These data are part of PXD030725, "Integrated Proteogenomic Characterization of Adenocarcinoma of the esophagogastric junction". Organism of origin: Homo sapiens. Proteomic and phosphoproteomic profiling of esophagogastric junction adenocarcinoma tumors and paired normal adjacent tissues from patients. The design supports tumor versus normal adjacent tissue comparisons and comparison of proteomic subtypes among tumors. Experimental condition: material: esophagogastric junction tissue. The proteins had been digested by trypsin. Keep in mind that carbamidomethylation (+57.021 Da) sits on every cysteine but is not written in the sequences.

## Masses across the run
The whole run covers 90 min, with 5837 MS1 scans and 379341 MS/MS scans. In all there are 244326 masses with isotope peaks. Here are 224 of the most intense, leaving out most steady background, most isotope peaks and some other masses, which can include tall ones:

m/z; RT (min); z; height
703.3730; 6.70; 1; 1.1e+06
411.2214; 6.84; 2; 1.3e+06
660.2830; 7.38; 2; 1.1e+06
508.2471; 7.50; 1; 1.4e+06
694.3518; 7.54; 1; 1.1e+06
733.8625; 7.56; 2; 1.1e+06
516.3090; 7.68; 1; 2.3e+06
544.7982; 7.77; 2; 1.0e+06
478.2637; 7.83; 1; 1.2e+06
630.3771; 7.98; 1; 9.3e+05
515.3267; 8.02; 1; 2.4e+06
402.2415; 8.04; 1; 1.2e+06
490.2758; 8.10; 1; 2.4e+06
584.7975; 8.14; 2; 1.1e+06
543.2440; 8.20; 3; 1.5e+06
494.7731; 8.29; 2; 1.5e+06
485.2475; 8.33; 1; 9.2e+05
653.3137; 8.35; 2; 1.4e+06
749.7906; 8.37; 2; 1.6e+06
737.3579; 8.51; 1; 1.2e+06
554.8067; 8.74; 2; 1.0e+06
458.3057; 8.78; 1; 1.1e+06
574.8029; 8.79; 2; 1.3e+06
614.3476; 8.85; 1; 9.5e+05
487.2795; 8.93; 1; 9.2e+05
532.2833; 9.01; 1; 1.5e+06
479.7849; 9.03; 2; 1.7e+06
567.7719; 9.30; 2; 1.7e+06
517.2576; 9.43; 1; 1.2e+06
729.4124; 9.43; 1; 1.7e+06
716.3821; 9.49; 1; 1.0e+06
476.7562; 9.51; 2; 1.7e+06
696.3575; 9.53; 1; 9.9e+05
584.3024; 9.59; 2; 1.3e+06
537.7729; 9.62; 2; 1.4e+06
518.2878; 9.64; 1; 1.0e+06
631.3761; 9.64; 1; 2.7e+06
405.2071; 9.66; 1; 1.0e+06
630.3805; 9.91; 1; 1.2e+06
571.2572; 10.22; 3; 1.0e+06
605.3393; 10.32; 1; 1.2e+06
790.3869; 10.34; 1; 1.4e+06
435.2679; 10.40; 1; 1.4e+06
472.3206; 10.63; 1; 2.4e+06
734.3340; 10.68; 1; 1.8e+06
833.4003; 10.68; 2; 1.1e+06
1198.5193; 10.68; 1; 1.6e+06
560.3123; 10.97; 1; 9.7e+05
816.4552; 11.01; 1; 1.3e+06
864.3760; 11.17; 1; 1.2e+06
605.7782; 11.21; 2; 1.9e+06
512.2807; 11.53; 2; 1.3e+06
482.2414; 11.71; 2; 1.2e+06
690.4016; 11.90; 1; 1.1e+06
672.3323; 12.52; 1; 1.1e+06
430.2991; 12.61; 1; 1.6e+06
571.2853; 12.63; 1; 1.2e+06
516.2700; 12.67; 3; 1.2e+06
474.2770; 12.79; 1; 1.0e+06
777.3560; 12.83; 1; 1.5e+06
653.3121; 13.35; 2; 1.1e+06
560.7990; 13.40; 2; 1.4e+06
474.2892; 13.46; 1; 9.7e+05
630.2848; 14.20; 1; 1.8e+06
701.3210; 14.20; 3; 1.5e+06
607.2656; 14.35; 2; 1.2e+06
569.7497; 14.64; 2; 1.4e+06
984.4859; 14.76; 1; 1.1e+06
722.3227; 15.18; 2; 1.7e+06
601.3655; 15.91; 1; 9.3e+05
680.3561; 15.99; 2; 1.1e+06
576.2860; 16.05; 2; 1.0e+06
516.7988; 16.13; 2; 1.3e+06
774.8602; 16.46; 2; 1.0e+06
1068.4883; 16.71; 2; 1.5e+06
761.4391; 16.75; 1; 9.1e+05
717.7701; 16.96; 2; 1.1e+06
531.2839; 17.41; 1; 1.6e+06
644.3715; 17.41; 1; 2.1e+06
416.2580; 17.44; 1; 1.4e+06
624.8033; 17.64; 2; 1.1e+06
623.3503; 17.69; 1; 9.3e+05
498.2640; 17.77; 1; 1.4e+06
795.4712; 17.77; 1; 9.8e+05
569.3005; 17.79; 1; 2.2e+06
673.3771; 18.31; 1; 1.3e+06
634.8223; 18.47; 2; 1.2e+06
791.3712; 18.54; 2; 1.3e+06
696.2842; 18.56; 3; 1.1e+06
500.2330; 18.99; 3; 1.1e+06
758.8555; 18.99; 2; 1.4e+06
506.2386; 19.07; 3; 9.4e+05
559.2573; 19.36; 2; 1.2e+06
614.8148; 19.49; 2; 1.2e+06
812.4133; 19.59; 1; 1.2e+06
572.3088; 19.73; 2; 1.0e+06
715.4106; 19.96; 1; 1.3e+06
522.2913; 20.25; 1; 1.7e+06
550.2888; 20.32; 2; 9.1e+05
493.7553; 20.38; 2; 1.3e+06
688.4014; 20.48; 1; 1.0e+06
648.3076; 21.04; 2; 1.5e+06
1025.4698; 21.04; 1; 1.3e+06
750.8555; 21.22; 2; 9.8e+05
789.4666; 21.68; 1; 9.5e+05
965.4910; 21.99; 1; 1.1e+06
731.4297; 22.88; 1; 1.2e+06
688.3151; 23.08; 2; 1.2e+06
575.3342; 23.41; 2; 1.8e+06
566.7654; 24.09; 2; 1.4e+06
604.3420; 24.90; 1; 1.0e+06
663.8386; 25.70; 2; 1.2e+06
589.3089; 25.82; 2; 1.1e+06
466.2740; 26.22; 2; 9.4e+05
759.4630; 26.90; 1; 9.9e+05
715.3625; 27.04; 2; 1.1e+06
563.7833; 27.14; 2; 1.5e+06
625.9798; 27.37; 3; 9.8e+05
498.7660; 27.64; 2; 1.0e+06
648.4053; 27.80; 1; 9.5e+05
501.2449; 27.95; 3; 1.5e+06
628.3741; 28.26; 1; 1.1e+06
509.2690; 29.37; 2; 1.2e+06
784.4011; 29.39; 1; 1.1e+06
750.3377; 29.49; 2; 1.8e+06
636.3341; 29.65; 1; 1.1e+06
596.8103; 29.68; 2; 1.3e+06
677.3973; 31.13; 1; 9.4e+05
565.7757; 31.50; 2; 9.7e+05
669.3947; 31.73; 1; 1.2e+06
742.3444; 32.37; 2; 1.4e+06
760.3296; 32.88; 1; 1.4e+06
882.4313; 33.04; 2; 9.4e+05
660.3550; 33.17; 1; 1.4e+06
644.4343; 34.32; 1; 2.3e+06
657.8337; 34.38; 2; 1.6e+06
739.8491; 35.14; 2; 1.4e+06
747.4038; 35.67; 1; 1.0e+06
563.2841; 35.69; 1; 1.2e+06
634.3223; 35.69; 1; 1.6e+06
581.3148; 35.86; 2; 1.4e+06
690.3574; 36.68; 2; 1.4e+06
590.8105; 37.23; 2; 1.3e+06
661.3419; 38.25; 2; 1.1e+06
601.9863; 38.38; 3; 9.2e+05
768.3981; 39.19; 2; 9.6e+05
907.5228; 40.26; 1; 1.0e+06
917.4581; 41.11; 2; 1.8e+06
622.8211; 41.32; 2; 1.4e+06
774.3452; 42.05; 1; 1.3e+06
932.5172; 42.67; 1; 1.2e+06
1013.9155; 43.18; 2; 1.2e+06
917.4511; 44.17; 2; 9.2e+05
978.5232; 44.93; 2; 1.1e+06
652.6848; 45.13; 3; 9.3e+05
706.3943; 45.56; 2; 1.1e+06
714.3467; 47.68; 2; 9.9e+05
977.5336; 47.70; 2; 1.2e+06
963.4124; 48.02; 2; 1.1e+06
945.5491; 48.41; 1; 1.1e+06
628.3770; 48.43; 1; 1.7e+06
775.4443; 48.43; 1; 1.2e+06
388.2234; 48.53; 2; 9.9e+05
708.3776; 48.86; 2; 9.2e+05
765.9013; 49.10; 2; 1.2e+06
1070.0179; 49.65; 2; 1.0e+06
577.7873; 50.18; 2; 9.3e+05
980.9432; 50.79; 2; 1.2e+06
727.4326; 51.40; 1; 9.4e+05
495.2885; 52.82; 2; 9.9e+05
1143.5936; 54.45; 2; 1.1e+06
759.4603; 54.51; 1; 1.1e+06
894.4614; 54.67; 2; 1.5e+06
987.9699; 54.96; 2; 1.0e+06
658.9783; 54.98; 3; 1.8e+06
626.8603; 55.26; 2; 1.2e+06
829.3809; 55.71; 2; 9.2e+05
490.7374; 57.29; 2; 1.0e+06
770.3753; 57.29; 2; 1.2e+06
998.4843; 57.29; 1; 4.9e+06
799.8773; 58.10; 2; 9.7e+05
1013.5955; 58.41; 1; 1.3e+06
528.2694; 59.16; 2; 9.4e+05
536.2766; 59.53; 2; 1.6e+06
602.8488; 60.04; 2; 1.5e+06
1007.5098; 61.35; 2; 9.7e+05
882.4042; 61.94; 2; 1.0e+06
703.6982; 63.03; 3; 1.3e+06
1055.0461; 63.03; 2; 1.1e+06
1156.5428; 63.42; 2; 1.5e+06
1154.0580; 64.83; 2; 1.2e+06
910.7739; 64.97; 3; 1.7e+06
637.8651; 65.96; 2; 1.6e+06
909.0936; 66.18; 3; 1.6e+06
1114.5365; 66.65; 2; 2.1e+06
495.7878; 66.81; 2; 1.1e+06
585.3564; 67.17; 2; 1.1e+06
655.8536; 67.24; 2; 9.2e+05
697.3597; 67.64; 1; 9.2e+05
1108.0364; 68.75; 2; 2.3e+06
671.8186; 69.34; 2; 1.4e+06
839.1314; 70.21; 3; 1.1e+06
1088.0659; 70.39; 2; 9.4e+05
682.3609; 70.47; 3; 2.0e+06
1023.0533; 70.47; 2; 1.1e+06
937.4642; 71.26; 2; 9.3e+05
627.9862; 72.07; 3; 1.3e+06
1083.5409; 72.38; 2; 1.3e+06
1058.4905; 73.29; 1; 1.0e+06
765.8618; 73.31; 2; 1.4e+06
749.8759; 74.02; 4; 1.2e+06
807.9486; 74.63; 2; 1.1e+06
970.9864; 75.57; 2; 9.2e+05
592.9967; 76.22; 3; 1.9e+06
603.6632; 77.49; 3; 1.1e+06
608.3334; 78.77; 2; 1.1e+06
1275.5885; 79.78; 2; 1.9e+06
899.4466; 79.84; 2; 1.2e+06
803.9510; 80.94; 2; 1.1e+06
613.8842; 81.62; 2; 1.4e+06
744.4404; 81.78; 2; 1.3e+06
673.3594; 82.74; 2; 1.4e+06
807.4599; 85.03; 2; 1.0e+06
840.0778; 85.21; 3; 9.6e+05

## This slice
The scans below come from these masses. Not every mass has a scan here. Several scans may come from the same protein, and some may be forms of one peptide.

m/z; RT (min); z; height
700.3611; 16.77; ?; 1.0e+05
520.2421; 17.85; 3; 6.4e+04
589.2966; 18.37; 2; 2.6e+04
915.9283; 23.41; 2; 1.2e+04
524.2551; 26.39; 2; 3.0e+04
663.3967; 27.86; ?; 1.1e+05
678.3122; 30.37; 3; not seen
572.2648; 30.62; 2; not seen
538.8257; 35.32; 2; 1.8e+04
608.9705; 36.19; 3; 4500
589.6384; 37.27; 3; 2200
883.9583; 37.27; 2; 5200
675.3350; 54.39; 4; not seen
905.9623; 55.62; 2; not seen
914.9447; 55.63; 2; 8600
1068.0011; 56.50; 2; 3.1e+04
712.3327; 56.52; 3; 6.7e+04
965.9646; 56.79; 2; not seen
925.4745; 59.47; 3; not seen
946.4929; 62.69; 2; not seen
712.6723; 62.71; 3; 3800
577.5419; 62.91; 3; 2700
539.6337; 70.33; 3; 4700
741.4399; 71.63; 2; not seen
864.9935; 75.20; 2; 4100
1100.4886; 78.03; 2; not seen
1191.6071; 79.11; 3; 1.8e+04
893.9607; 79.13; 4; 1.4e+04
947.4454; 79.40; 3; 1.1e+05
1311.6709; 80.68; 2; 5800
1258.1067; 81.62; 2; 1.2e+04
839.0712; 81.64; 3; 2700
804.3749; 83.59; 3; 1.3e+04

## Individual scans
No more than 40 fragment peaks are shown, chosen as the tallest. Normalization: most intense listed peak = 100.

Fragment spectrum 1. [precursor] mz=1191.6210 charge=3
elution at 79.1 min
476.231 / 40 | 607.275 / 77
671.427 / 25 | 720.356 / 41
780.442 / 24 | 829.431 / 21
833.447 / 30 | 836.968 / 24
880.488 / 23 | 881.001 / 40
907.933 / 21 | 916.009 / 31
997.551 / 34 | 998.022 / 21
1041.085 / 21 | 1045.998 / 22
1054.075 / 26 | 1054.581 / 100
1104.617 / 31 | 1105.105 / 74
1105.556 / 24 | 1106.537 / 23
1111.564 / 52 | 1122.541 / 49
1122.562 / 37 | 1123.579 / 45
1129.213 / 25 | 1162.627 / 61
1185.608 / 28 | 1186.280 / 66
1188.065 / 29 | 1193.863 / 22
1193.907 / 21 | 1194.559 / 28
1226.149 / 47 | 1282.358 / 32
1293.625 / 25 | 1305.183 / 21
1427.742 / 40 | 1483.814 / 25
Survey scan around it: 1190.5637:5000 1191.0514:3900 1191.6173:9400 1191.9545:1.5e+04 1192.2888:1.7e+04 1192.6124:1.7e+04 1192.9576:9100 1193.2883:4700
Labelled peaks: 476.231 (y4), 607.275 (y5), 720.356 (y6), 833.447 (y7), 836.968 (b16^2+), 880.488 (b17^2+), 997.551 (b19^2+), 1054.075 (b20^2+), 1104.617 (b21^2+), 1122.562 (y10), 1185.608 (precursor-H2O^3+), 1226.149 (b24^2+), 1305.183 (b26^2+), 1483.814 (b29^2+)
Proposed sequence: LKPAFIKPYGTVTAANSSFLTDGASAMLIMAEEK
Match probability: 90%
Also possible: none
Source protein: Trifunctional enzyme subunit beta, mitochondrial (HADHB, P55084)

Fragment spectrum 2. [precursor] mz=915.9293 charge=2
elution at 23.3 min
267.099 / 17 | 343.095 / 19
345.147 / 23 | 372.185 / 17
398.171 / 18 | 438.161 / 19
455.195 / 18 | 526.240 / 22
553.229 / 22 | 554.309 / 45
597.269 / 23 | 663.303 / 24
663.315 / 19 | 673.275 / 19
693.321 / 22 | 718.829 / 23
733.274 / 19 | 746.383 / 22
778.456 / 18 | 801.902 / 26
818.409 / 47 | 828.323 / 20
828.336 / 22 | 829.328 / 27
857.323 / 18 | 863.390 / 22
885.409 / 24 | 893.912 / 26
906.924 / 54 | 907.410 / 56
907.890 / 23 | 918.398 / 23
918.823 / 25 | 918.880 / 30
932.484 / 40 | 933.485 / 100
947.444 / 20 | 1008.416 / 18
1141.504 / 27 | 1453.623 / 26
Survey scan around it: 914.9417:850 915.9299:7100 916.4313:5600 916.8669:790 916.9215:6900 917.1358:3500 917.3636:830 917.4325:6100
Labelled peaks: 372.185 (b4), 398.171 (y4), 455.195 (y5), 526.240 (y6), 597.269 (y7), 663.315 (b6), 828.336 (y9), 906.924 (precursor-H2O^2+), 907.410 (precursor-NH3^2+), 932.484 (b9)
Proposed sequence: KEGGQYGLVAACAAGGQGH
Match probability: 85%
Also possible: another sequence or form 15%
Source protein: Trifunctional enzyme subunit beta, mitochondrial (HADHB, P55084)

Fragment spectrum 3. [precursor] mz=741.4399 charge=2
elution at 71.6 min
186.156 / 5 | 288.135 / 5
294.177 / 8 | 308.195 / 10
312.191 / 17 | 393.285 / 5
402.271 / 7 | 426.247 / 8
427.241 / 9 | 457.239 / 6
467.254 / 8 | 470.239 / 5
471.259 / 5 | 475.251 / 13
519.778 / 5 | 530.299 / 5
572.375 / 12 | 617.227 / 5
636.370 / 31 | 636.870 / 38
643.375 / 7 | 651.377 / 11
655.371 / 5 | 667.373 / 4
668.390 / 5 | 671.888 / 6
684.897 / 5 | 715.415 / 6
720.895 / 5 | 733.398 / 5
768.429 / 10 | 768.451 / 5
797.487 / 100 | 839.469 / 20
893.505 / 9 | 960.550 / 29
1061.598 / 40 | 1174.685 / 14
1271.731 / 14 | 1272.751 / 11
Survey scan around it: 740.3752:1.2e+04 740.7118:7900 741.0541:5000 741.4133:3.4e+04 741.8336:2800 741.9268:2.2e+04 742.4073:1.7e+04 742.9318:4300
Labelled peaks: 308.195 (b3), 312.191 (PIT internal), 402.271 (y4), 475.251 (PITY internal), 572.375 (y6), 636.370 (y12^2+), 636.870 (y12^2+ 13C), 671.888 (y13^2+), 797.487 (y8), 960.550 (y9), 1061.598 (y10), 1174.685 (y11), 1271.731 (y12)
Proposed sequence: [Delta:H(2)C(2)]-LAPITYPQGLALAK
Match probability: 85%
Also possible: another sequence or form 15%
Source protein: Ras-related C3 botulinum toxin substrate 2 (RAC2, P15153)

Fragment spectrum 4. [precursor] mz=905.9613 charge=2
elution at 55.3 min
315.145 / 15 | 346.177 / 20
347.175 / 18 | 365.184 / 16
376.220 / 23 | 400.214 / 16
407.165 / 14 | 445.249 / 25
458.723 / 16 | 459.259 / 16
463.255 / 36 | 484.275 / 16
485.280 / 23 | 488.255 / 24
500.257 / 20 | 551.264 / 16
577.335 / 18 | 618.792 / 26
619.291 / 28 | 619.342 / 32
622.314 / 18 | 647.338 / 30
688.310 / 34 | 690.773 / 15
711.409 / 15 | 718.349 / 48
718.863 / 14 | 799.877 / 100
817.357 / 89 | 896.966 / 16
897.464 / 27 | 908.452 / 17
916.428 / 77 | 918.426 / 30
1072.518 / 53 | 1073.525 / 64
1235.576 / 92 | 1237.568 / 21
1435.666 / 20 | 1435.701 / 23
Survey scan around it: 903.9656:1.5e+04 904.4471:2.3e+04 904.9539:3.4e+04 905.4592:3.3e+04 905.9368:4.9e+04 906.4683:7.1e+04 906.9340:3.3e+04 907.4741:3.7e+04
Labelled peaks: 376.220 (b3), 445.249 (b4-H2O), 458.723 (y8^2+), 463.255 (b4), 551.264 (y5), 688.310 (y6), 718.349 (y13^2+), 799.877 (y14^2+), 817.357 (y7), 896.966 (precursor-H2O^2+), 897.464 (precursor-NH3^2+), 916.428 (y8), 1072.518 (y10), 1073.525 (y10 13C), 1235.576 (y11), 1435.701 (y13)
Proposed sequence: VLYSLYGVVEHSGTMR
Match probability: 99%
Also possible: none
Source protein: Ubiquitin carboxyl-terminal hydrolase 16 (USP16, Q9Y5T5)

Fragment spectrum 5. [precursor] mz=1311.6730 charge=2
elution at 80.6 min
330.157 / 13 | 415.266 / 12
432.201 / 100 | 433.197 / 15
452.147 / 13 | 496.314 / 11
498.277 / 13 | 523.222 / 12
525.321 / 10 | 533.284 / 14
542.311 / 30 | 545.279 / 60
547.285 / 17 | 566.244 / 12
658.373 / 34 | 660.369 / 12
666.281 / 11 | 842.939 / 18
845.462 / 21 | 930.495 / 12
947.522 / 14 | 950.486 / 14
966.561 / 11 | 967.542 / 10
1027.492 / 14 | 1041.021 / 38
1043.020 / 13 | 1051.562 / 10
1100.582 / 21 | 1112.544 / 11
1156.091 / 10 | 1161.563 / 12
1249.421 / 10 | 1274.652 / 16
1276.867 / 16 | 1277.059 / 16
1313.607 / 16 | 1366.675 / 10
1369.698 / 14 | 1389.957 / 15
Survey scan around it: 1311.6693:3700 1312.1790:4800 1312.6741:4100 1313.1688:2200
Labelled peaks: 432.201 (y3), 542.311 (b5), 545.279 (y4), 658.373 (y5), 1041.021 (y18^2+), 1100.582 (y10)
Proposed sequence: LVVETPEETLFTYQGASVILPCR
Match probability: 60%
Also possible: another sequence or form 40%
Source protein: Hyaluronan and proteoglycan link protein 3 (HAPLN3, Q96S86), if the peptide is right

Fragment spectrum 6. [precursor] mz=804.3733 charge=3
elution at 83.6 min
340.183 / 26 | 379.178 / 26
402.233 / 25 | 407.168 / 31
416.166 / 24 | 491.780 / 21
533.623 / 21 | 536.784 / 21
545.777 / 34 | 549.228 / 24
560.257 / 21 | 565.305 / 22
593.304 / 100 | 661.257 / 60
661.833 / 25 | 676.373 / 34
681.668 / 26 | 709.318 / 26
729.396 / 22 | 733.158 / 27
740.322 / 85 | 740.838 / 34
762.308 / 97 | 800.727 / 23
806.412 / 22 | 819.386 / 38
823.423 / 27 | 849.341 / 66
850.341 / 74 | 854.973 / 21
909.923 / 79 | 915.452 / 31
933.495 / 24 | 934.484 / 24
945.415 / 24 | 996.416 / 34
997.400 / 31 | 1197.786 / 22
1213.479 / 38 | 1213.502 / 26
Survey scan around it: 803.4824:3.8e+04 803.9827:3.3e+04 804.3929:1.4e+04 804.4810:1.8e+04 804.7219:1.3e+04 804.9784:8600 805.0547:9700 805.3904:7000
Labelled peaks: 340.183 (PEL internal), 416.166 (y8-H2O^2+), 593.304 (b5), 661.257 (y6), 740.322 (y14^2+), 762.308 (y7), 849.341 (y8), 909.923 (y17^2+), 915.452 (b8-NH3), 945.415 (y18^2+), 996.416 (y9)
Proposed sequence: FNFLAPELPAVSEFSTSETMGH
Match probability: 90%
Also possible: none
Source protein: Trifunctional enzyme subunit beta, mitochondrial (HADHB, P55084)

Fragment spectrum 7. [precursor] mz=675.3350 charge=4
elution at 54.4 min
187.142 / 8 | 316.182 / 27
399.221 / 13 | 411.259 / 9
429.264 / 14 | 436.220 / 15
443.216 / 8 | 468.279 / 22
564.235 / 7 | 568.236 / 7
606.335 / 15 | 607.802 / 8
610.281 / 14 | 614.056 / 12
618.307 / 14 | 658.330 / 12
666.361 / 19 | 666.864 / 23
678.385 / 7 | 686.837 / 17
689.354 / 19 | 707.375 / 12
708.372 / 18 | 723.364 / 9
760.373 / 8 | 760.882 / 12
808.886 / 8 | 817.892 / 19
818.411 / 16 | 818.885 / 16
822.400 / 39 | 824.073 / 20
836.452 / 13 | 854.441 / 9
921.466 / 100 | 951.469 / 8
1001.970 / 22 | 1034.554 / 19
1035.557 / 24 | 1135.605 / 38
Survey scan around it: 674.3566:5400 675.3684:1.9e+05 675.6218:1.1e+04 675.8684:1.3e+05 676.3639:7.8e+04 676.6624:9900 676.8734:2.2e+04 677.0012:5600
Labelled peaks: 443.216 (y3), 468.279 (PEKL internal), 607.802 (y10^2+), 618.307 (y22^4+), 658.330 (y11^2+), 678.385 (b6-H2O), 686.837 (y12^2+), 689.354 (y5), 760.373 (y13^2+), 808.886 (y14-H2O^2+), 817.892 (y14^2+), 824.073 (y22^3+), 1001.970 (y18^2+)
Proposed sequence: EVPEKLPEAADFGTTSSLHFVHMR
Match probability: 90%
Also possible: none
Source protein: G-rich sequence factor 1 (GRSF1, Q12849)
Another precursor seems to contribute: TLTIVDTGIGMTK, charge 2, m/z 675.37; its peaks: 436.220 (y4), 707.375 (y7), 822.400 (y8), 921.466 (y9), 1034.554 (y10)

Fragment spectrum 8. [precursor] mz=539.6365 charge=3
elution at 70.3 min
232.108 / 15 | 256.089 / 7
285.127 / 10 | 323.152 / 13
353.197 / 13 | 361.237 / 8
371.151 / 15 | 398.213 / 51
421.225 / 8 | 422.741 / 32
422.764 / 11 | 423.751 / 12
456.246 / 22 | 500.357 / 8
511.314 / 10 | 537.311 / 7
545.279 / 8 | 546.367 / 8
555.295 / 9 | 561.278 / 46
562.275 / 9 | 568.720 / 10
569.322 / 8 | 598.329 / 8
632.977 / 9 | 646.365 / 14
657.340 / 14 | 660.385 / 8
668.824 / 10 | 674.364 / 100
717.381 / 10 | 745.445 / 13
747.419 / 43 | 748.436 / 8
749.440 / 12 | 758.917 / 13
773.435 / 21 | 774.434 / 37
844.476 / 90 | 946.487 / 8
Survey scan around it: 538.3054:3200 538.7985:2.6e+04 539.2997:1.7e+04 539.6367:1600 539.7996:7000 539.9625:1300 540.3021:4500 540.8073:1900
Labelled peaks: 361.237 (y3), 398.213 (b3), 422.741 (y8^2+), 561.278 (b4), 646.365 (a5), 660.385 (y6), 674.364 (b5), 747.419 (y7), 773.435 (b6), 844.476 (y8)
Proposed sequence: FHLYLVPSDALLTK
Match probability: 90%
Also possible: none
Source protein: Caspase recruitment domain-containing protein 8 (CARD8, Q9Y2G2)

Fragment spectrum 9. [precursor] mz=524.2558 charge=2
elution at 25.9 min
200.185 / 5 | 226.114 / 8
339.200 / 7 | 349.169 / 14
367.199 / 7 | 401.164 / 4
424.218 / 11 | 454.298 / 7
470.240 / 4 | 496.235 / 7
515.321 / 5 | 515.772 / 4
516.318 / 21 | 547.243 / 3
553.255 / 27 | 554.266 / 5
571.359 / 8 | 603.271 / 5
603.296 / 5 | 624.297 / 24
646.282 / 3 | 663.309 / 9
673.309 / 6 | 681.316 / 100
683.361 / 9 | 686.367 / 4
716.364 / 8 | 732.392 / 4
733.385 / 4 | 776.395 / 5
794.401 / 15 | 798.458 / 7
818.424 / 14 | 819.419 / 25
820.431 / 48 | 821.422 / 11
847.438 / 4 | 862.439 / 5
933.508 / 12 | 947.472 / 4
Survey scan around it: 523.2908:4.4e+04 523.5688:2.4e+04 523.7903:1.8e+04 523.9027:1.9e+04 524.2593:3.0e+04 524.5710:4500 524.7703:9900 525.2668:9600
Labelled peaks: 226.114 (a3), 339.200 (a4), 349.169 (y3), 367.199 (b4), 424.218 (b5), 496.235 (y4), 553.255 (y5), 624.297 (y6), 663.309 (y7-H2O), 681.316 (y7), 776.395 (y8-H2O), 794.401 (y8), 847.438 (y9-H2O)
Proposed sequence: [Glu->pyro-Glu]-EAALGAGFSDK
Match probability: 70%
Also possible: another sequence or form 30%
Source protein: Trifunctional enzyme subunit beta, mitochondrial (HADHB, P55084), if the peptide is right

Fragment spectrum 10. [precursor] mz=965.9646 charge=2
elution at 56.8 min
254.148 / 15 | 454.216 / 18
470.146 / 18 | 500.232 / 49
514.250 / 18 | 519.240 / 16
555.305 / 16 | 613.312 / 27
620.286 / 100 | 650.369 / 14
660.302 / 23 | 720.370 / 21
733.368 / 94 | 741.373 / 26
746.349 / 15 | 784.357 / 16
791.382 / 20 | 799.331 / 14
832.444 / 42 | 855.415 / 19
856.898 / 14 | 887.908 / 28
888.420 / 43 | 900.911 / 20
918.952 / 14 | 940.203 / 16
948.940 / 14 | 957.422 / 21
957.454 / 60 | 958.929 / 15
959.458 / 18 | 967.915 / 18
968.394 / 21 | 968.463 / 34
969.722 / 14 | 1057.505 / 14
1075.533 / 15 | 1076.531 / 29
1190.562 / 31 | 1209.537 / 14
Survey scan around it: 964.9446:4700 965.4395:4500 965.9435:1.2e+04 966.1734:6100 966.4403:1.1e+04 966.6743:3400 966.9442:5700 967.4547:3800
Labelled peaks: 500.232 (b5), 519.240 (y4), 613.312 (b6), 620.286 (y5), 733.368 (y6), 741.373 (b7), 832.444 (y7), 887.908 (y15^2+), 957.454 (precursor-NH3^2+), 1057.505 (y9-H2O), 1075.533 (y9), 1190.562 (y10)
Proposed sequence: GVLDDLQDNEVLTENEK
Match probability: 99%
Also possible: none
Source protein: Caspase recruitment domain-containing protein 8 (CARD8, Q9Y2G2)

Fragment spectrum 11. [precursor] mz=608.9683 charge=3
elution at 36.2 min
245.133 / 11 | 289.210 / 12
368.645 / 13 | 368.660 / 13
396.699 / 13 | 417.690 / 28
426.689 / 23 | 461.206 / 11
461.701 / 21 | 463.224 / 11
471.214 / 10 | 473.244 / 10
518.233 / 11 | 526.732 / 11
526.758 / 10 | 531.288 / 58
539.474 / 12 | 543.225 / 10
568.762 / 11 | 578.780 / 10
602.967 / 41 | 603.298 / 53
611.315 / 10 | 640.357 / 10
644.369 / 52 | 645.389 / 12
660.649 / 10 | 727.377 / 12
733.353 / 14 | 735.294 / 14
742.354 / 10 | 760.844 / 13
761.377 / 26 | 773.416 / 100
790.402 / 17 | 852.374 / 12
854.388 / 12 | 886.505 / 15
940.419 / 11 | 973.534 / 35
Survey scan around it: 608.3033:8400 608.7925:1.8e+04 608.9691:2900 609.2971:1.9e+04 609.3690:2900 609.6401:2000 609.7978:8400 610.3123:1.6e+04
Labelled peaks: 368.645 (b6-NH3^2+), 417.690 (b7-H2O^2+), 426.689 (b7^2+), 461.206 (b8-H2O^2+), 461.701 (b8-NH3^2+), 518.233 (b9-NH3^2+), 526.758 (b9^2+), 531.288 (y4), 602.967 (precursor-H2O^3+), 603.298 (precursor-NH3^3+), 644.369 (y5), 727.377 (y12^2+), 735.294 (b6-H2O), 760.844 (b13-NH3^2+), 773.416 (y6), 852.374 (b7), 886.505 (y7), 973.534 (y8)
Proposed sequence: QDKEHDVSLEIQDLR
Match probability: 90%
Also possible: none
Source protein: Hyaluronan and proteoglycan link protein 3 (HAPLN3, Q96S86)

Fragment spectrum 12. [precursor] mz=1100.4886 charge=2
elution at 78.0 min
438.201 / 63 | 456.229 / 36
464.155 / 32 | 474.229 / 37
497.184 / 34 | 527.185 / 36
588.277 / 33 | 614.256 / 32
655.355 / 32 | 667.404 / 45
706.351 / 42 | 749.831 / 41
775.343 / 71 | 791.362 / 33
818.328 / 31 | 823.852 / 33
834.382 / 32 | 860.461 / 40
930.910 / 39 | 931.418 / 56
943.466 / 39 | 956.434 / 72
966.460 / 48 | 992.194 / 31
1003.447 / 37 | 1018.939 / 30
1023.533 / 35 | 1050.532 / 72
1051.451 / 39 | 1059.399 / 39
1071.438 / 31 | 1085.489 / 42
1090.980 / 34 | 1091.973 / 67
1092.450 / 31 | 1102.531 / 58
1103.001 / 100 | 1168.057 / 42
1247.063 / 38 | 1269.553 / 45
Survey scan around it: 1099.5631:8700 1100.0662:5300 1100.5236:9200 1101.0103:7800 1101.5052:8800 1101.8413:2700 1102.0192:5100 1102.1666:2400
Labelled peaks: 438.201 (y4), 456.229 (b5-H2O), 474.229 (b5), 588.277 (b6), 775.343 (y7), 931.418 (b9), 1018.939 (b19-NH3^2+), 1051.451 (y9), 1091.973 (precursor-NH3^2+), 1269.553 (y11)
Proposed sequence: AGLTMNDIDAFEFHEAFSGQ
Match probability: 75%
Also possible: another sequence or form 25%
Source protein: Trifunctional enzyme subunit beta, mitochondrial (HADHB, P55084), if the peptide is right

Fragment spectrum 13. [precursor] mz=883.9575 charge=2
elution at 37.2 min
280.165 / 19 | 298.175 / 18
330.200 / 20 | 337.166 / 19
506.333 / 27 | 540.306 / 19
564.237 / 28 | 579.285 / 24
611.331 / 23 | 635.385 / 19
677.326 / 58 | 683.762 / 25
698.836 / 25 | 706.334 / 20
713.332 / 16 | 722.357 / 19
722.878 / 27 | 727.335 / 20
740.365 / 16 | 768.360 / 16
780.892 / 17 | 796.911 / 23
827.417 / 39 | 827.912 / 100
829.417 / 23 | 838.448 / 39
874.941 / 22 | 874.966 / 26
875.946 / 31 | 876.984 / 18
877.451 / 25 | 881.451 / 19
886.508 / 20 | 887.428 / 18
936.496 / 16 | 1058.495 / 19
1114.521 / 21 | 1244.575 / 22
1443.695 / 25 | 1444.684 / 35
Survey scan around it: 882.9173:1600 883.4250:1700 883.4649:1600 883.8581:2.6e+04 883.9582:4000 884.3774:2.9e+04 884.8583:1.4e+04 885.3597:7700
Labelled peaks: 280.165 (PIS-H2O internal), 298.175 (PIS internal), 506.333 (b5-H2O), 564.237 (y4), 635.385 (b6-H2O), 677.326 (y5), 713.332 (y12-H2O^2+), 722.357 (y12^2+), 827.417 (y14^2+), 874.966 (precursor-H2O^2+), 936.496 (b9-NH3), 1114.521 (y9), 1443.695 (y12)
Proposed sequence: IPISLETQAHIQECK
Match probability: 90%
Also possible: none
Source protein: Mucolipin-1 (MCOLN1, Q9GZU1)

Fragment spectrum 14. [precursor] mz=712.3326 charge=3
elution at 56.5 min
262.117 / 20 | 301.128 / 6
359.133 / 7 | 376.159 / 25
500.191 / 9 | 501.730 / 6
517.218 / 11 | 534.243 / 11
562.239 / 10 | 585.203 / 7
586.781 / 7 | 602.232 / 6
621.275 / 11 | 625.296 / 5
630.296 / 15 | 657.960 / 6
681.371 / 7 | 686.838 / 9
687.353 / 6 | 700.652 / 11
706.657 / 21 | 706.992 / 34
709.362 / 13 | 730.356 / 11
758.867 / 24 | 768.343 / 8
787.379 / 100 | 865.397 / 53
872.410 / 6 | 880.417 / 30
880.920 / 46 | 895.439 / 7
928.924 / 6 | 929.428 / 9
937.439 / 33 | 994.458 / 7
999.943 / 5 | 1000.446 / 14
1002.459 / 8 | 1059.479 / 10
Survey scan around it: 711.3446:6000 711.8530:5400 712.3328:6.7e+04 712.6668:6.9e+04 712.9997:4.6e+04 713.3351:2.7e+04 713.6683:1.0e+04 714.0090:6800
Labelled peaks: 262.117 (b2), 301.128 (NW internal), 359.133 (b3-NH3), 376.159 (b3), 501.730 (y9^2+), 534.243 (a4), 562.239 (b4), 586.781 (y11^2+), 602.232 (b5-NH3), 621.275 (y6), 625.296 (y18^3+), 630.296 (y12^2+), 686.838 (y13^2+), 706.657 (precursor-NH3^3+), 706.992 (precursor-NH3^3+ 13C), 730.356 (y14^2+), 758.867 (y15^2+), 768.343 (y7), 787.379 (y16^2+), 865.397 (y8), 872.410 (b17^2+), 880.417 (y17^2+), 880.920 (y17^2+ 13C), 928.924 (y18-NH3^2+), 929.428 (y18-NH3^2+ 13C), 937.439 (y18^2+), 994.458 (y19^2+), 1002.459 (y9), 1059.479 (y10)
Proposed sequence: FNNWGGSLSLGHPFGATGCR
Match probability: 99%
Also possible: none
Source protein: Trifunctional enzyme subunit beta, mitochondrial (HADHB, P55084)

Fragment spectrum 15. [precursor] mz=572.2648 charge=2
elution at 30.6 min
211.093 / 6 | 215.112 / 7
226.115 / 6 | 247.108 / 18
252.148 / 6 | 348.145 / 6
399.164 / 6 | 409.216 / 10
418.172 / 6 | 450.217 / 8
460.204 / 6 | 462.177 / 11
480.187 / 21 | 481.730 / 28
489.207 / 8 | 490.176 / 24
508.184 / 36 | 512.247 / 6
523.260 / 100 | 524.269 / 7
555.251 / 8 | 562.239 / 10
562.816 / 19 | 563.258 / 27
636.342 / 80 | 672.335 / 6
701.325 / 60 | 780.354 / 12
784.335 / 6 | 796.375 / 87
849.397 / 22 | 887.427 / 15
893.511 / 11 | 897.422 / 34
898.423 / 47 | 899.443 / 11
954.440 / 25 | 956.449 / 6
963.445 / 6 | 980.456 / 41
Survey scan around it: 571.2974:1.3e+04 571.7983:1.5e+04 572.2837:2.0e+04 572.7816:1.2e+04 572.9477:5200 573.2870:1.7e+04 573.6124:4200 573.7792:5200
Labelled peaks: 215.112 (y2-NH3), 247.108 (b2), 480.187 (a4), 490.176 (b4-H2O), 508.184 (b4), 523.260 (y4), 563.258 (precursor-H2O^2+), 636.342 (y5), 784.335 (b6), 796.375 (y6), 897.422 (y7), 954.440 (y8)
Proposed sequence: [Delta:H(2)C(2)]-YGTCIYQGR
Match probability: 85%
Also possible: another sequence or form 15%
Source protein: Neutrophil defensin 3 (DEFA3, P59666) (or a close relative)

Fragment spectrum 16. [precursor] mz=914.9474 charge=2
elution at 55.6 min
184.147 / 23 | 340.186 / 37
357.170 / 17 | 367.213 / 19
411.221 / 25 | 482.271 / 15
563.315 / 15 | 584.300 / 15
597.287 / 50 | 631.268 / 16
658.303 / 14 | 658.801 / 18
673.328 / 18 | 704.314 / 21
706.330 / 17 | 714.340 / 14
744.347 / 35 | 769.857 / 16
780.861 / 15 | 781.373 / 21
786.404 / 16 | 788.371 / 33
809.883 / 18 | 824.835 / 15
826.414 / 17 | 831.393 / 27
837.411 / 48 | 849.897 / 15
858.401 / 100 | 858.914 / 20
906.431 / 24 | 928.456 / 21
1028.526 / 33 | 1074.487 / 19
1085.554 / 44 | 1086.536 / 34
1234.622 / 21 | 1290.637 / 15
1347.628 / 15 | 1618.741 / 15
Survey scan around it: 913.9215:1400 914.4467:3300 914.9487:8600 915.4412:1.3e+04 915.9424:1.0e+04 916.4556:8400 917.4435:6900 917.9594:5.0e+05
Labelled peaks: 340.186 (b3), 411.221 (b4), 597.287 (b6), 631.268 (PEAADF internal), 714.340 (b14^2+), 744.347 (b7), 809.883 (y15^2+), 826.414 (y7), 837.411 (b16^2+), 858.401 (y16^2+), 906.431 (precursor-NH3^2+), 1028.526 (y9), 1085.554 (y10), 1290.637 (b13), 1347.628 (y12), 1618.741 (y15)
Proposed sequence: LPEAADFGTTSSLHFVH
Match probability: 99%
Also possible: none
Source protein: G-rich sequence factor 1 (GRSF1, Q12849)

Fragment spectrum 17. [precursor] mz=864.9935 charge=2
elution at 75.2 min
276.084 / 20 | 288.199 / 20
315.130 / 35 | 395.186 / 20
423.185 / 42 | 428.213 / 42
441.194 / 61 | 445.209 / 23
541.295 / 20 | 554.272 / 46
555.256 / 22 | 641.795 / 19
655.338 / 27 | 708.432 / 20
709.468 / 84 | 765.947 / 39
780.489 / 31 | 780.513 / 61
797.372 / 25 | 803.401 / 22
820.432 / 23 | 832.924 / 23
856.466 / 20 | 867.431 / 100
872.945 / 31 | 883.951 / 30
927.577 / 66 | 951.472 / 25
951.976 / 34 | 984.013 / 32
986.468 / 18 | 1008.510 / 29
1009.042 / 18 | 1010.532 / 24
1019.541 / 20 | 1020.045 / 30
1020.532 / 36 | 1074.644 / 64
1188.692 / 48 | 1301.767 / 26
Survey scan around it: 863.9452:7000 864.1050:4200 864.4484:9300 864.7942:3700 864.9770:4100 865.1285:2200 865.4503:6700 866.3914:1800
Labelled peaks: 315.130 (b3), 428.213 (b4), 541.295 (b5), 655.338 (b6), 709.468 (y6), 780.513 (y7), 856.466 (precursor-NH3^2+), 927.577 (y8), 1020.532 (b9), 1074.644 (y9), 1188.692 (y10), 1301.767 (y11)
Proposed sequence: AQDIINFFAPLKPVR
Match probability: 99%
Also possible: none
Source protein: G-rich sequence factor 1 (GRSF1, Q12849)

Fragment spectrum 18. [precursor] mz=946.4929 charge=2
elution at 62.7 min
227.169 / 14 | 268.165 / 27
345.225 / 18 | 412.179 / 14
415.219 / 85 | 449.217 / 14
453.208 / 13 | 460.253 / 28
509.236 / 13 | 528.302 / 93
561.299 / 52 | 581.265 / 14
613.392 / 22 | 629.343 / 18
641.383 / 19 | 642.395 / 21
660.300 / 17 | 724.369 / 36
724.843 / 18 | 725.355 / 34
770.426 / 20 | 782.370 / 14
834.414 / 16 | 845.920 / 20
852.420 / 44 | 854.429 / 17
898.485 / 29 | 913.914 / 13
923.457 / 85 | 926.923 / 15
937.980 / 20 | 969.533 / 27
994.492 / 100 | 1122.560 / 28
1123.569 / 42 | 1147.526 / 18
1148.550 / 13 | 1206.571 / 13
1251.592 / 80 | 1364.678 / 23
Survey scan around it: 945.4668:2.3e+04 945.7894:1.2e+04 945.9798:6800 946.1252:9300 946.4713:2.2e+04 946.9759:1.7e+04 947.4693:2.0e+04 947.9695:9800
Labelled peaks: -
Proposed sequence: unidentified

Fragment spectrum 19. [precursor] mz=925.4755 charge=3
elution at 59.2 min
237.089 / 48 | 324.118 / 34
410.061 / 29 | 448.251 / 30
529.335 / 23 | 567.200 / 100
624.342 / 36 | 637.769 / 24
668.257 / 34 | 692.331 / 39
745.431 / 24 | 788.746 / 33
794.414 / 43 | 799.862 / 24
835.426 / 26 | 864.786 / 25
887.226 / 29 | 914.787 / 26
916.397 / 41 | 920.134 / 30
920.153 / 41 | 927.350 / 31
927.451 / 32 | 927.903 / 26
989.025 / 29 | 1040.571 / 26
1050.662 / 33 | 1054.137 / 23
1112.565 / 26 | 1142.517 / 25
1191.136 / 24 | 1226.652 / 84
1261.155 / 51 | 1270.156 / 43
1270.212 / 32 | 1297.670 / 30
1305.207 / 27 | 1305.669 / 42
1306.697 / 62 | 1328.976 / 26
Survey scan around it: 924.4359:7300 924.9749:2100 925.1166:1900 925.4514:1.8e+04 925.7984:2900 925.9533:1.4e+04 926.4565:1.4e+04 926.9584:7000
Labelled peaks: 237.089 (y2), 324.118 (y3), 567.200 (y6), 668.257 (y7), 989.025 (b19-NH3^2+), 1261.155 (b25-NH3^2+), 1305.207 (b26^2+)
Proposed sequence: LKPAFIKPYGTVTAANSSFLTDGASAM[Oxidation]
Match probability: 60%
Also possible: another sequence or form 40%
Source protein: Trifunctional enzyme subunit beta, mitochondrial (HADHB, P55084), if the peptide is right

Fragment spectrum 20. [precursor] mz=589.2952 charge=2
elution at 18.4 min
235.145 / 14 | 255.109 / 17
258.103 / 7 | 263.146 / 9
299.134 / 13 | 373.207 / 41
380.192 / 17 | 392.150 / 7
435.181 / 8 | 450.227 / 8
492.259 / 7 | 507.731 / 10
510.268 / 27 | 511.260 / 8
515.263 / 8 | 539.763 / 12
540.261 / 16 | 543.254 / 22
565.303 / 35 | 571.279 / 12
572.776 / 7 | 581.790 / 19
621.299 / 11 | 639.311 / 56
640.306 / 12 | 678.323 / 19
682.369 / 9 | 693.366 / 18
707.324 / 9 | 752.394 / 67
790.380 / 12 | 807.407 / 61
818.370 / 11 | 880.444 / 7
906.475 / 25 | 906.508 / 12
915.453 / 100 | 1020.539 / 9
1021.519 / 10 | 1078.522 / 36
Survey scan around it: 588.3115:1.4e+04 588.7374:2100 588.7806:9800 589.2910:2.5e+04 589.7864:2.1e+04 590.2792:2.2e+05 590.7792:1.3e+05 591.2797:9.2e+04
Labelled peaks: 235.145 (a2), 373.207 (y3), 380.192 (LEH internal), 492.259 (y4-H2O), 510.268 (y4), 539.763 (y8^2+), 543.254 (YLEH internal), 621.299 (y5-H2O), 639.311 (y5), 752.394 (y6), 915.453 (y7), 1078.522 (y8)
Proposed sequence: VYYLEHPEK
Match probability: 99%
Also possible: none
Source protein: Hyaluronan and proteoglycan link protein 3 (HAPLN3, Q96S86)

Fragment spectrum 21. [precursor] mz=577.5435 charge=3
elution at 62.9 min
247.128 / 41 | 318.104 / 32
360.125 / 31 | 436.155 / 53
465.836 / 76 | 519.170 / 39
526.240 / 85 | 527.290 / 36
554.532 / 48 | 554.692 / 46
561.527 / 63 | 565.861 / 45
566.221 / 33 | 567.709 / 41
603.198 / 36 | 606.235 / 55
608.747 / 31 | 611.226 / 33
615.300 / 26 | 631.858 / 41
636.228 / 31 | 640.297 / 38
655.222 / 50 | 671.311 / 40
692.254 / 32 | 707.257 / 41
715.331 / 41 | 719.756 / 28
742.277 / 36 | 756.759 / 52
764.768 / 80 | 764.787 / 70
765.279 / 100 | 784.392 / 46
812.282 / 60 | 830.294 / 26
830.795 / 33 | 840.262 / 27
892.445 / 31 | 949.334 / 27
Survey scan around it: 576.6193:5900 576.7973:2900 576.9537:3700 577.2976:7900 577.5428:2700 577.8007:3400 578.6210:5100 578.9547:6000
Labelled peaks: 526.240 (y4), 606.235 (y9^2+), 640.297 (y5), 655.222 (y10-NH3^2+), 707.257 (y11^2+), 764.768 (y12^2+), 830.294 (y13^2+), 830.795 (y13^2+ 13C)
Proposed sequence: AMDSDWFAENYMGR and a calcium ion in place of two protons (+37.947 Da), position not fixed by the fragments
Match probability: 40%
Also possible: another sequence or form 60%
Source protein: Trifunctional enzyme subunit beta, mitochondrial (HADHB, P55084), if the peptide is right

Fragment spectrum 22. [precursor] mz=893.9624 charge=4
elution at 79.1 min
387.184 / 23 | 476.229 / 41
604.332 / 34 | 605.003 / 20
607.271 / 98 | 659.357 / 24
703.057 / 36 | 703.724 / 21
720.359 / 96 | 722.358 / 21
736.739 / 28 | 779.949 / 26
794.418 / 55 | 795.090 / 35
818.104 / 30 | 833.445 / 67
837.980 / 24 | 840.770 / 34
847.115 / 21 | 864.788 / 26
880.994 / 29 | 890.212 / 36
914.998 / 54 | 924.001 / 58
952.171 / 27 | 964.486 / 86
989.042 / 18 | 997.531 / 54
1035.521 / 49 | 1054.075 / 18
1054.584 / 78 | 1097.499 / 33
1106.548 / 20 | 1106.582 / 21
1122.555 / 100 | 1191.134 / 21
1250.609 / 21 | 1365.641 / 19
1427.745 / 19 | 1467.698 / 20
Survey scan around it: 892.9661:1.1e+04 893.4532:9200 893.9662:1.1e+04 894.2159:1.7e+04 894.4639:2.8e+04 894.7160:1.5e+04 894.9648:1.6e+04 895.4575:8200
Same neutral mass as scan 1, in a different charge state and at about the same time. Shared peaks include scan 1's b19^2+, b20^2+, y4, y5, y6, y7 and y10.
Labelled peaks: 387.184 (y3-H2O), 476.229 (y4), 607.271 (y5), 703.057 (b20^3+), 720.359 (y6), 736.739 (b21^3+), 779.949 (b15^2+), 833.445 (y7), 914.998 (b18-H2O^2+), 924.001 (b18^2+), 964.486 (y8), 989.042 (b19-NH3^2+), 997.531 (b19^2+), 1035.521 (y9), 1054.075 (b20^2+), 1122.555 (y10), 1250.609 (y12), 1365.641 (y13)
Proposed sequence: LKPAFIKPYGTVTAANSSFLTDGASAMLIMAEEK
Match probability: 90%
Also possible: none
Source protein: Trifunctional enzyme subunit beta, mitochondrial (HADHB, P55084)

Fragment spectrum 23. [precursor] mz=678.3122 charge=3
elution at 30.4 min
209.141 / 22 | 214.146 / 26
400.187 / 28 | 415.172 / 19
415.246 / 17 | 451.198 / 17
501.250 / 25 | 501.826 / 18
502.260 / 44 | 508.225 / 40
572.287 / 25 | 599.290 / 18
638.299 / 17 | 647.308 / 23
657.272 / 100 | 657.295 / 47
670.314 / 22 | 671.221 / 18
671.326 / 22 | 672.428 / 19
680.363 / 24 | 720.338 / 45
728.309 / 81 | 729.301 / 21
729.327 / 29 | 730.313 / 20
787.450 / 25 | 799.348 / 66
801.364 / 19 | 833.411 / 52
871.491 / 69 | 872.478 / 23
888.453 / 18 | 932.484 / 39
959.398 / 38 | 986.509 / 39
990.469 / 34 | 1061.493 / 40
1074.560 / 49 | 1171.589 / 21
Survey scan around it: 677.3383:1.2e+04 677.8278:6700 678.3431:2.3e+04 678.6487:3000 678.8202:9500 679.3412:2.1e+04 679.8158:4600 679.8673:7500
Compared with scan 2, the neutral mass is about 202.07 Da heavier. Recurring here: scan 2's b9. Moved by the same mass: that scan's y5 to 657.272 (y7 here), y6 to 728.309 (y8 here), y7 to 799.348 (y9 here).
Labelled peaks: 400.187 (y9^2+), 415.172 (y4), 502.260 (b10^2+), 657.272 (y7), 657.295 (y14^2+), 720.338 (b7), 728.309 (y8), 799.348 (y9), 801.364 (b17-NH3^2+), 833.411 (b8), 932.484 (b9), 959.398 (y10), 986.509 (b10-NH3), 1074.560 (b11)
Proposed sequence: KEGGQYGLVAACAAGGQGHAM
Match probability: 90%
Also possible: none
Source protein: Trifunctional enzyme subunit beta, mitochondrial (HADHB, P55084)

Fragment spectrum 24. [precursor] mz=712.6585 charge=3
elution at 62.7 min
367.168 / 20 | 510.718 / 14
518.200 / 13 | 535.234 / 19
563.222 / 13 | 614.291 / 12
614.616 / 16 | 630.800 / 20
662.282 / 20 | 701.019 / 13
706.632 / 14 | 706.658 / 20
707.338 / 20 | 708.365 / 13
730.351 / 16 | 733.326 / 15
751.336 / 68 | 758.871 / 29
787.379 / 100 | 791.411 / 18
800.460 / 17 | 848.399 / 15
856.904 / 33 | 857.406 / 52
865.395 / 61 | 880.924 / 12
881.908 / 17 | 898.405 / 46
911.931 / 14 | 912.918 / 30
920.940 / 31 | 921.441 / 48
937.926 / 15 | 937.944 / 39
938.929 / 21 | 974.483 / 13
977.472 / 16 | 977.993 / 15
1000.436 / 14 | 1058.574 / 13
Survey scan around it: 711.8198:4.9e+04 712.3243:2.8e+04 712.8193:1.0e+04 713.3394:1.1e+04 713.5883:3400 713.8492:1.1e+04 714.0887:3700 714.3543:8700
Relative to scan 14, the neutral mass is about 0.98 Da heavier. Recurring here: that scan's y8, y14^2+, y15^2+ and y16^2+. Moved by the same mass, divided by the ion's charge: scan 14's b4 to 563.222, y18^2+ to 937.926.
Labelled peaks: 563.222 (b4), 706.658 (precursor-H2O^3+), 730.351 (y14^2+), 758.871 (y15^2+), 787.379 (y16^2+), 865.395 (y8), 937.926 (y18^2+)
Proposed sequence: FNN[Deamidated]WGGSLSLGHPFGATGCR
Match probability: 55%
Also possible: FN[Deamidated]NWGGSLSLGHPFGATGCR 20%; another sequence or form 25%
The site of the modification is ambiguous.
Source protein: Trifunctional enzyme subunit beta, mitochondrial (HADHB, P55084), if the peptide is right

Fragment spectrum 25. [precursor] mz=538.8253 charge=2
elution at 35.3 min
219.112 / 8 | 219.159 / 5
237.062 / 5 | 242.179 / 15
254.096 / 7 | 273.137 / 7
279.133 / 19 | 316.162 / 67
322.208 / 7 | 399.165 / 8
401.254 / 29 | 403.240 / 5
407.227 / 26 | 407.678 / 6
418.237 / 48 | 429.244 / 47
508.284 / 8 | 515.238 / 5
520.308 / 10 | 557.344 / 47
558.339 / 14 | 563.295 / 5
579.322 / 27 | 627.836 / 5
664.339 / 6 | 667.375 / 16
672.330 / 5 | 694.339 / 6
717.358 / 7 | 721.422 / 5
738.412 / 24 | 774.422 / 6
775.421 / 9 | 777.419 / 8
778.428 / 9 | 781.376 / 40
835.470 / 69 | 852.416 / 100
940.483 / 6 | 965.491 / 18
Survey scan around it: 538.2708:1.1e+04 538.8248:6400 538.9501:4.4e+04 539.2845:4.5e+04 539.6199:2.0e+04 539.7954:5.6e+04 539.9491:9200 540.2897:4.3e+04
Labelled peaks: 279.133 (y2), 316.162 (PAF internal), 322.208 (b3-NH3), 407.227 (y3), 418.237 (y7^2+), 429.244 (PAFI internal), 520.308 (y4), 557.344 (b5), 667.375 (y5), 738.412 (y6), 835.470 (y7)
Proposed sequence: LKPAFIKPY
Match probability: 99%
Also possible: none
Source protein: Trifunctional enzyme subunit beta, mitochondrial (HADHB, P55084)

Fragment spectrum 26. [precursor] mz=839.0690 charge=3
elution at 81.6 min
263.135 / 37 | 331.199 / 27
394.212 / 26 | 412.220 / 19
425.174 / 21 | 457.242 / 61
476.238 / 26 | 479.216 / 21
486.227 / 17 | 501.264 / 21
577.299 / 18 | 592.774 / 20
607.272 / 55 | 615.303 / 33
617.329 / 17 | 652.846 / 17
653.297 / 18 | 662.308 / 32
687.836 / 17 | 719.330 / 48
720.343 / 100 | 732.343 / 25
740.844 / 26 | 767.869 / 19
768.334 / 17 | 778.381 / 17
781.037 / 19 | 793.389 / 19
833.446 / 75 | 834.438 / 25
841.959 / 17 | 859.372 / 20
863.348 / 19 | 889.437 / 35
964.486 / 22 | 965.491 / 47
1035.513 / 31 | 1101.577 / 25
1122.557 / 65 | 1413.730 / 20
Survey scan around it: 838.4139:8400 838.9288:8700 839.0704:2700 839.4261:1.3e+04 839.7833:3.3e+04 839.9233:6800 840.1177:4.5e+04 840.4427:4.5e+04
Against scan 22, this peptide measures about 1057.64 Da lighter. Recurring here: that scan's y4, y5, y7, y8, y9 and y10.
Labelled peaks: 412.220 (b5-H2O), 476.238 (y4), 501.264 (b6), 607.272 (y5), 615.303 (b7), 833.446 (y7), 964.486 (y8), 1035.513 (y9), 1122.557 (y10)
Proposed sequence: GTVTAANSSFLTDGASAMLIMAEEK
Match probability: 90%
Also possible: none
Source protein: Trifunctional enzyme subunit beta, mitochondrial (HADHB, P55084)

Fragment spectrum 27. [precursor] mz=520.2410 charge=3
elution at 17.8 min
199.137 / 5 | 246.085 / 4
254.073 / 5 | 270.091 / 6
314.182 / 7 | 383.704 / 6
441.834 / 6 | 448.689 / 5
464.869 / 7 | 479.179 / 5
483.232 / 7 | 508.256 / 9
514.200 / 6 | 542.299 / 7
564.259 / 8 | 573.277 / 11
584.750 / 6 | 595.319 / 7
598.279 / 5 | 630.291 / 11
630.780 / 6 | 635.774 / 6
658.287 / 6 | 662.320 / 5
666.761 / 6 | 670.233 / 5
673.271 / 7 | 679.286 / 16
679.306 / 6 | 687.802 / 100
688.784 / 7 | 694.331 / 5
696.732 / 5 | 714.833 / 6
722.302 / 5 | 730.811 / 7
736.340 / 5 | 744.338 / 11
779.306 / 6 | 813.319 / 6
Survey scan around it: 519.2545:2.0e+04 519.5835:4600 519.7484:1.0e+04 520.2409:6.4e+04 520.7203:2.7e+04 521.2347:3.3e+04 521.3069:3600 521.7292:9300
Labelled peaks: 314.182 (y3-NH3), 508.256 (y8^2+), 564.259 (y9-NH3^2+), 630.291 (y10^2+), 673.271 (b6), 679.286 (y11-NH3^2+), 687.802 (y11^2+), 744.338 (y12^2+)
Proposed sequence: AIDDEEDRFHGVR
Match probability: 90%
Also possible: none
Source protein: Caspase recruitment domain-containing protein 8 (CARD8, Q9Y2G2)

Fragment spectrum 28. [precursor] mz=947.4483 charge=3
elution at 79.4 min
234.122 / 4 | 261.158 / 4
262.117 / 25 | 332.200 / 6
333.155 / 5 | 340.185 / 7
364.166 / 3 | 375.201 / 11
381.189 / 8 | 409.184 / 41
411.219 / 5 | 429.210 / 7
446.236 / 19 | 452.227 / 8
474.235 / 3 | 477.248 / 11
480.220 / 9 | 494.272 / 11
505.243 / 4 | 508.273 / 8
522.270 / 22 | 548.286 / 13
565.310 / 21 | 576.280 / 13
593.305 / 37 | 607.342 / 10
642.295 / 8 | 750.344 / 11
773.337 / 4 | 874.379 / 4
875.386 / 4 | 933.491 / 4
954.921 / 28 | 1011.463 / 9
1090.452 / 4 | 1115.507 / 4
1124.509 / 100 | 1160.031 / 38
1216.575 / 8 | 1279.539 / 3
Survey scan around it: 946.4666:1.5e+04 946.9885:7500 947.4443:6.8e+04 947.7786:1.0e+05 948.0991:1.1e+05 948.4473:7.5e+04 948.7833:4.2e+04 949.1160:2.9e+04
Against scan 6, the neutral mass is about 429.22 Da heavier. The peaks in common include that scan's b5. Moved by the same mass, divided by the ion's charge: that scan's y14^2+ to 954.921 (y18^2+ here), y18^2+ to 1160.031 (y22^2+ here).
Labelled peaks: 234.122 (a2), 261.158 (FL internal), 262.117 (b2), 340.185 (PEL internal), 375.201 (NFL internal), 381.189 (a3), 409.184 (b3), 446.236 (NFLA internal), 494.272 (a4), 505.243 (b4-NH3), 508.273 (PELPA internal), 522.270 (b4), 565.310 (a5), 576.280 (b5-NH3), 593.305 (b5), 607.342 (PELPAV internal), 642.295 (y6), 773.337 (y7), 874.379 (y8), 875.386 (y8 13C), 954.921 (y18^2+), 1011.463 (y19^2+), 1090.452 (y10), 1115.507 (y21-H2O^2+), 1124.509 (y21^2+), 1160.031 (y22^2+), 1216.575 (y23^2+)
Proposed sequence: FNFLAPELPAVSEFSTSETMGHSADR
Match probability: 90%
Also possible: none
Source protein: Trifunctional enzyme subunit beta, mitochondrial (HADHB, P55084)

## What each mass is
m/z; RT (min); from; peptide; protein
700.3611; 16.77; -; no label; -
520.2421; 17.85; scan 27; AIDDEEDRFHGVR; CARD8
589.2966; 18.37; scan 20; VYYLEHPEK; HAPLN3
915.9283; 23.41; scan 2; KEGGQYGLVAACAAGGQGH; HADHB
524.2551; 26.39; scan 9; [Glu->pyro-Glu]-EAALGAGFSDK (uncertain); HADHB, if the peptide is right
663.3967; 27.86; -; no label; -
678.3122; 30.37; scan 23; KEGGQYGLVAACAAGGQGHAM; HADHB
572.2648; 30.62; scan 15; [Delta:H(2)C(2)]-YGTCIYQGR; DEFA3 (or a close relative)
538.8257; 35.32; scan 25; LKPAFIKPY; HADHB
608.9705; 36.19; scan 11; QDKEHDVSLEIQDLR; HAPLN3
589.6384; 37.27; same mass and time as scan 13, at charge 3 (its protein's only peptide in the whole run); IPISLETQAHIQECK; MCOLN1 (rests on one peptide)
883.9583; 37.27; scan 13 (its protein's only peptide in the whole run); IPISLETQAHIQECK; MCOLN1 (rests on one peptide)
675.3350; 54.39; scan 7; EVPEKLPEAADFGTTSSLHFVHMR; GRSF1
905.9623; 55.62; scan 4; VLYSLYGVVEHSGTMR; USP16
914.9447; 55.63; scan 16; LPEAADFGTTSSLHFVH; GRSF1
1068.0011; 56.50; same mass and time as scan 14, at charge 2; FNNWGGSLSLGHPFGATGCR; HADHB
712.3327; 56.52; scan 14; FNNWGGSLSLGHPFGATGCR; HADHB
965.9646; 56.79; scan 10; GVLDDLQDNEVLTENEK; CARD8
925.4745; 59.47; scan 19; LKPAFIKPYGTVTAANSSFLTDGASAM[Oxidation] (uncertain); HADHB, if the peptide is right
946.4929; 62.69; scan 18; no label; -
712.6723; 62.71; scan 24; FNN[Deamidated]WGGSLSLGHPFGATGCR (uncertain); HADHB, if the peptide is right
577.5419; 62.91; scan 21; AMDSDWFAENYMGR with a calcium ion in place of two protons (+37.947 Da) (unlocalised) (only a guess); HADHB, if the peptide is right
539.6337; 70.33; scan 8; FHLYLVPSDALLTK; CARD8
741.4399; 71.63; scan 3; [Delta:H(2)C(2)]-LAPITYPQGLALAK; RAC2
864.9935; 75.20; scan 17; AQDIINFFAPLKPVR; GRSF1
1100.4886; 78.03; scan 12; AGLTMNDIDAFEFHEAFSGQ (uncertain); HADHB, if the peptide is right
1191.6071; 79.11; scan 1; LKPAFIKPYGTVTAANSSFLTDGASAMLIMAEEK; HADHB
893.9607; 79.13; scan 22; LKPAFIKPYGTVTAANSSFLTDGASAMLIMAEEK; HADHB
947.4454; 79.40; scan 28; FNFLAPELPAVSEFSTSETMGHSADR; HADHB
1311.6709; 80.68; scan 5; LVVETPEETLFTYQGASVILPCR (uncertain); HAPLN3, if the peptide is right
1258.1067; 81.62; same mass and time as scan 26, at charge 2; GTVTAANSSFLTDGASAMLIMAEEK; HADHB
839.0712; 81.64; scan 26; GTVTAANSSFLTDGASAMLIMAEEK; HADHB
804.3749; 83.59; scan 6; FNFLAPELPAVSEFSTSETMGH; HADHB

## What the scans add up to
- Scans 1, 2, 6, 14, 22, 23, 25, 26 and 28: 8 peptides of Trifunctional enzyme subunit beta, mitochondrial (HADHB, P55084). These scans cover residues 204-229, 292-325, 417-436 and 447-467 of its 474 residues. Scans 9, 12, 19, 21 and 24 may belong here too.
- Scans 7, 16 and 17: 3 peptides of G-rich sequence factor 1 (GRSF1, Q12849). These scans cover residues 383-406 and 414-428 of its 480 residues.
- Scans 8, 10 and 27: 3 peptides of Caspase recruitment domain-containing protein 8 (CARD8, Q9Y2G2). These scans cover residues 332-358 and 470-486 of its 537 residues.
- Scans 11 and 20: 2 peptides of Hyaluronan and proteoglycan link protein 3 (HAPLN3, Q96S86). These scans cover residues 123-137 and 268-276 of its 360 residues. Scan 5 may belong here too.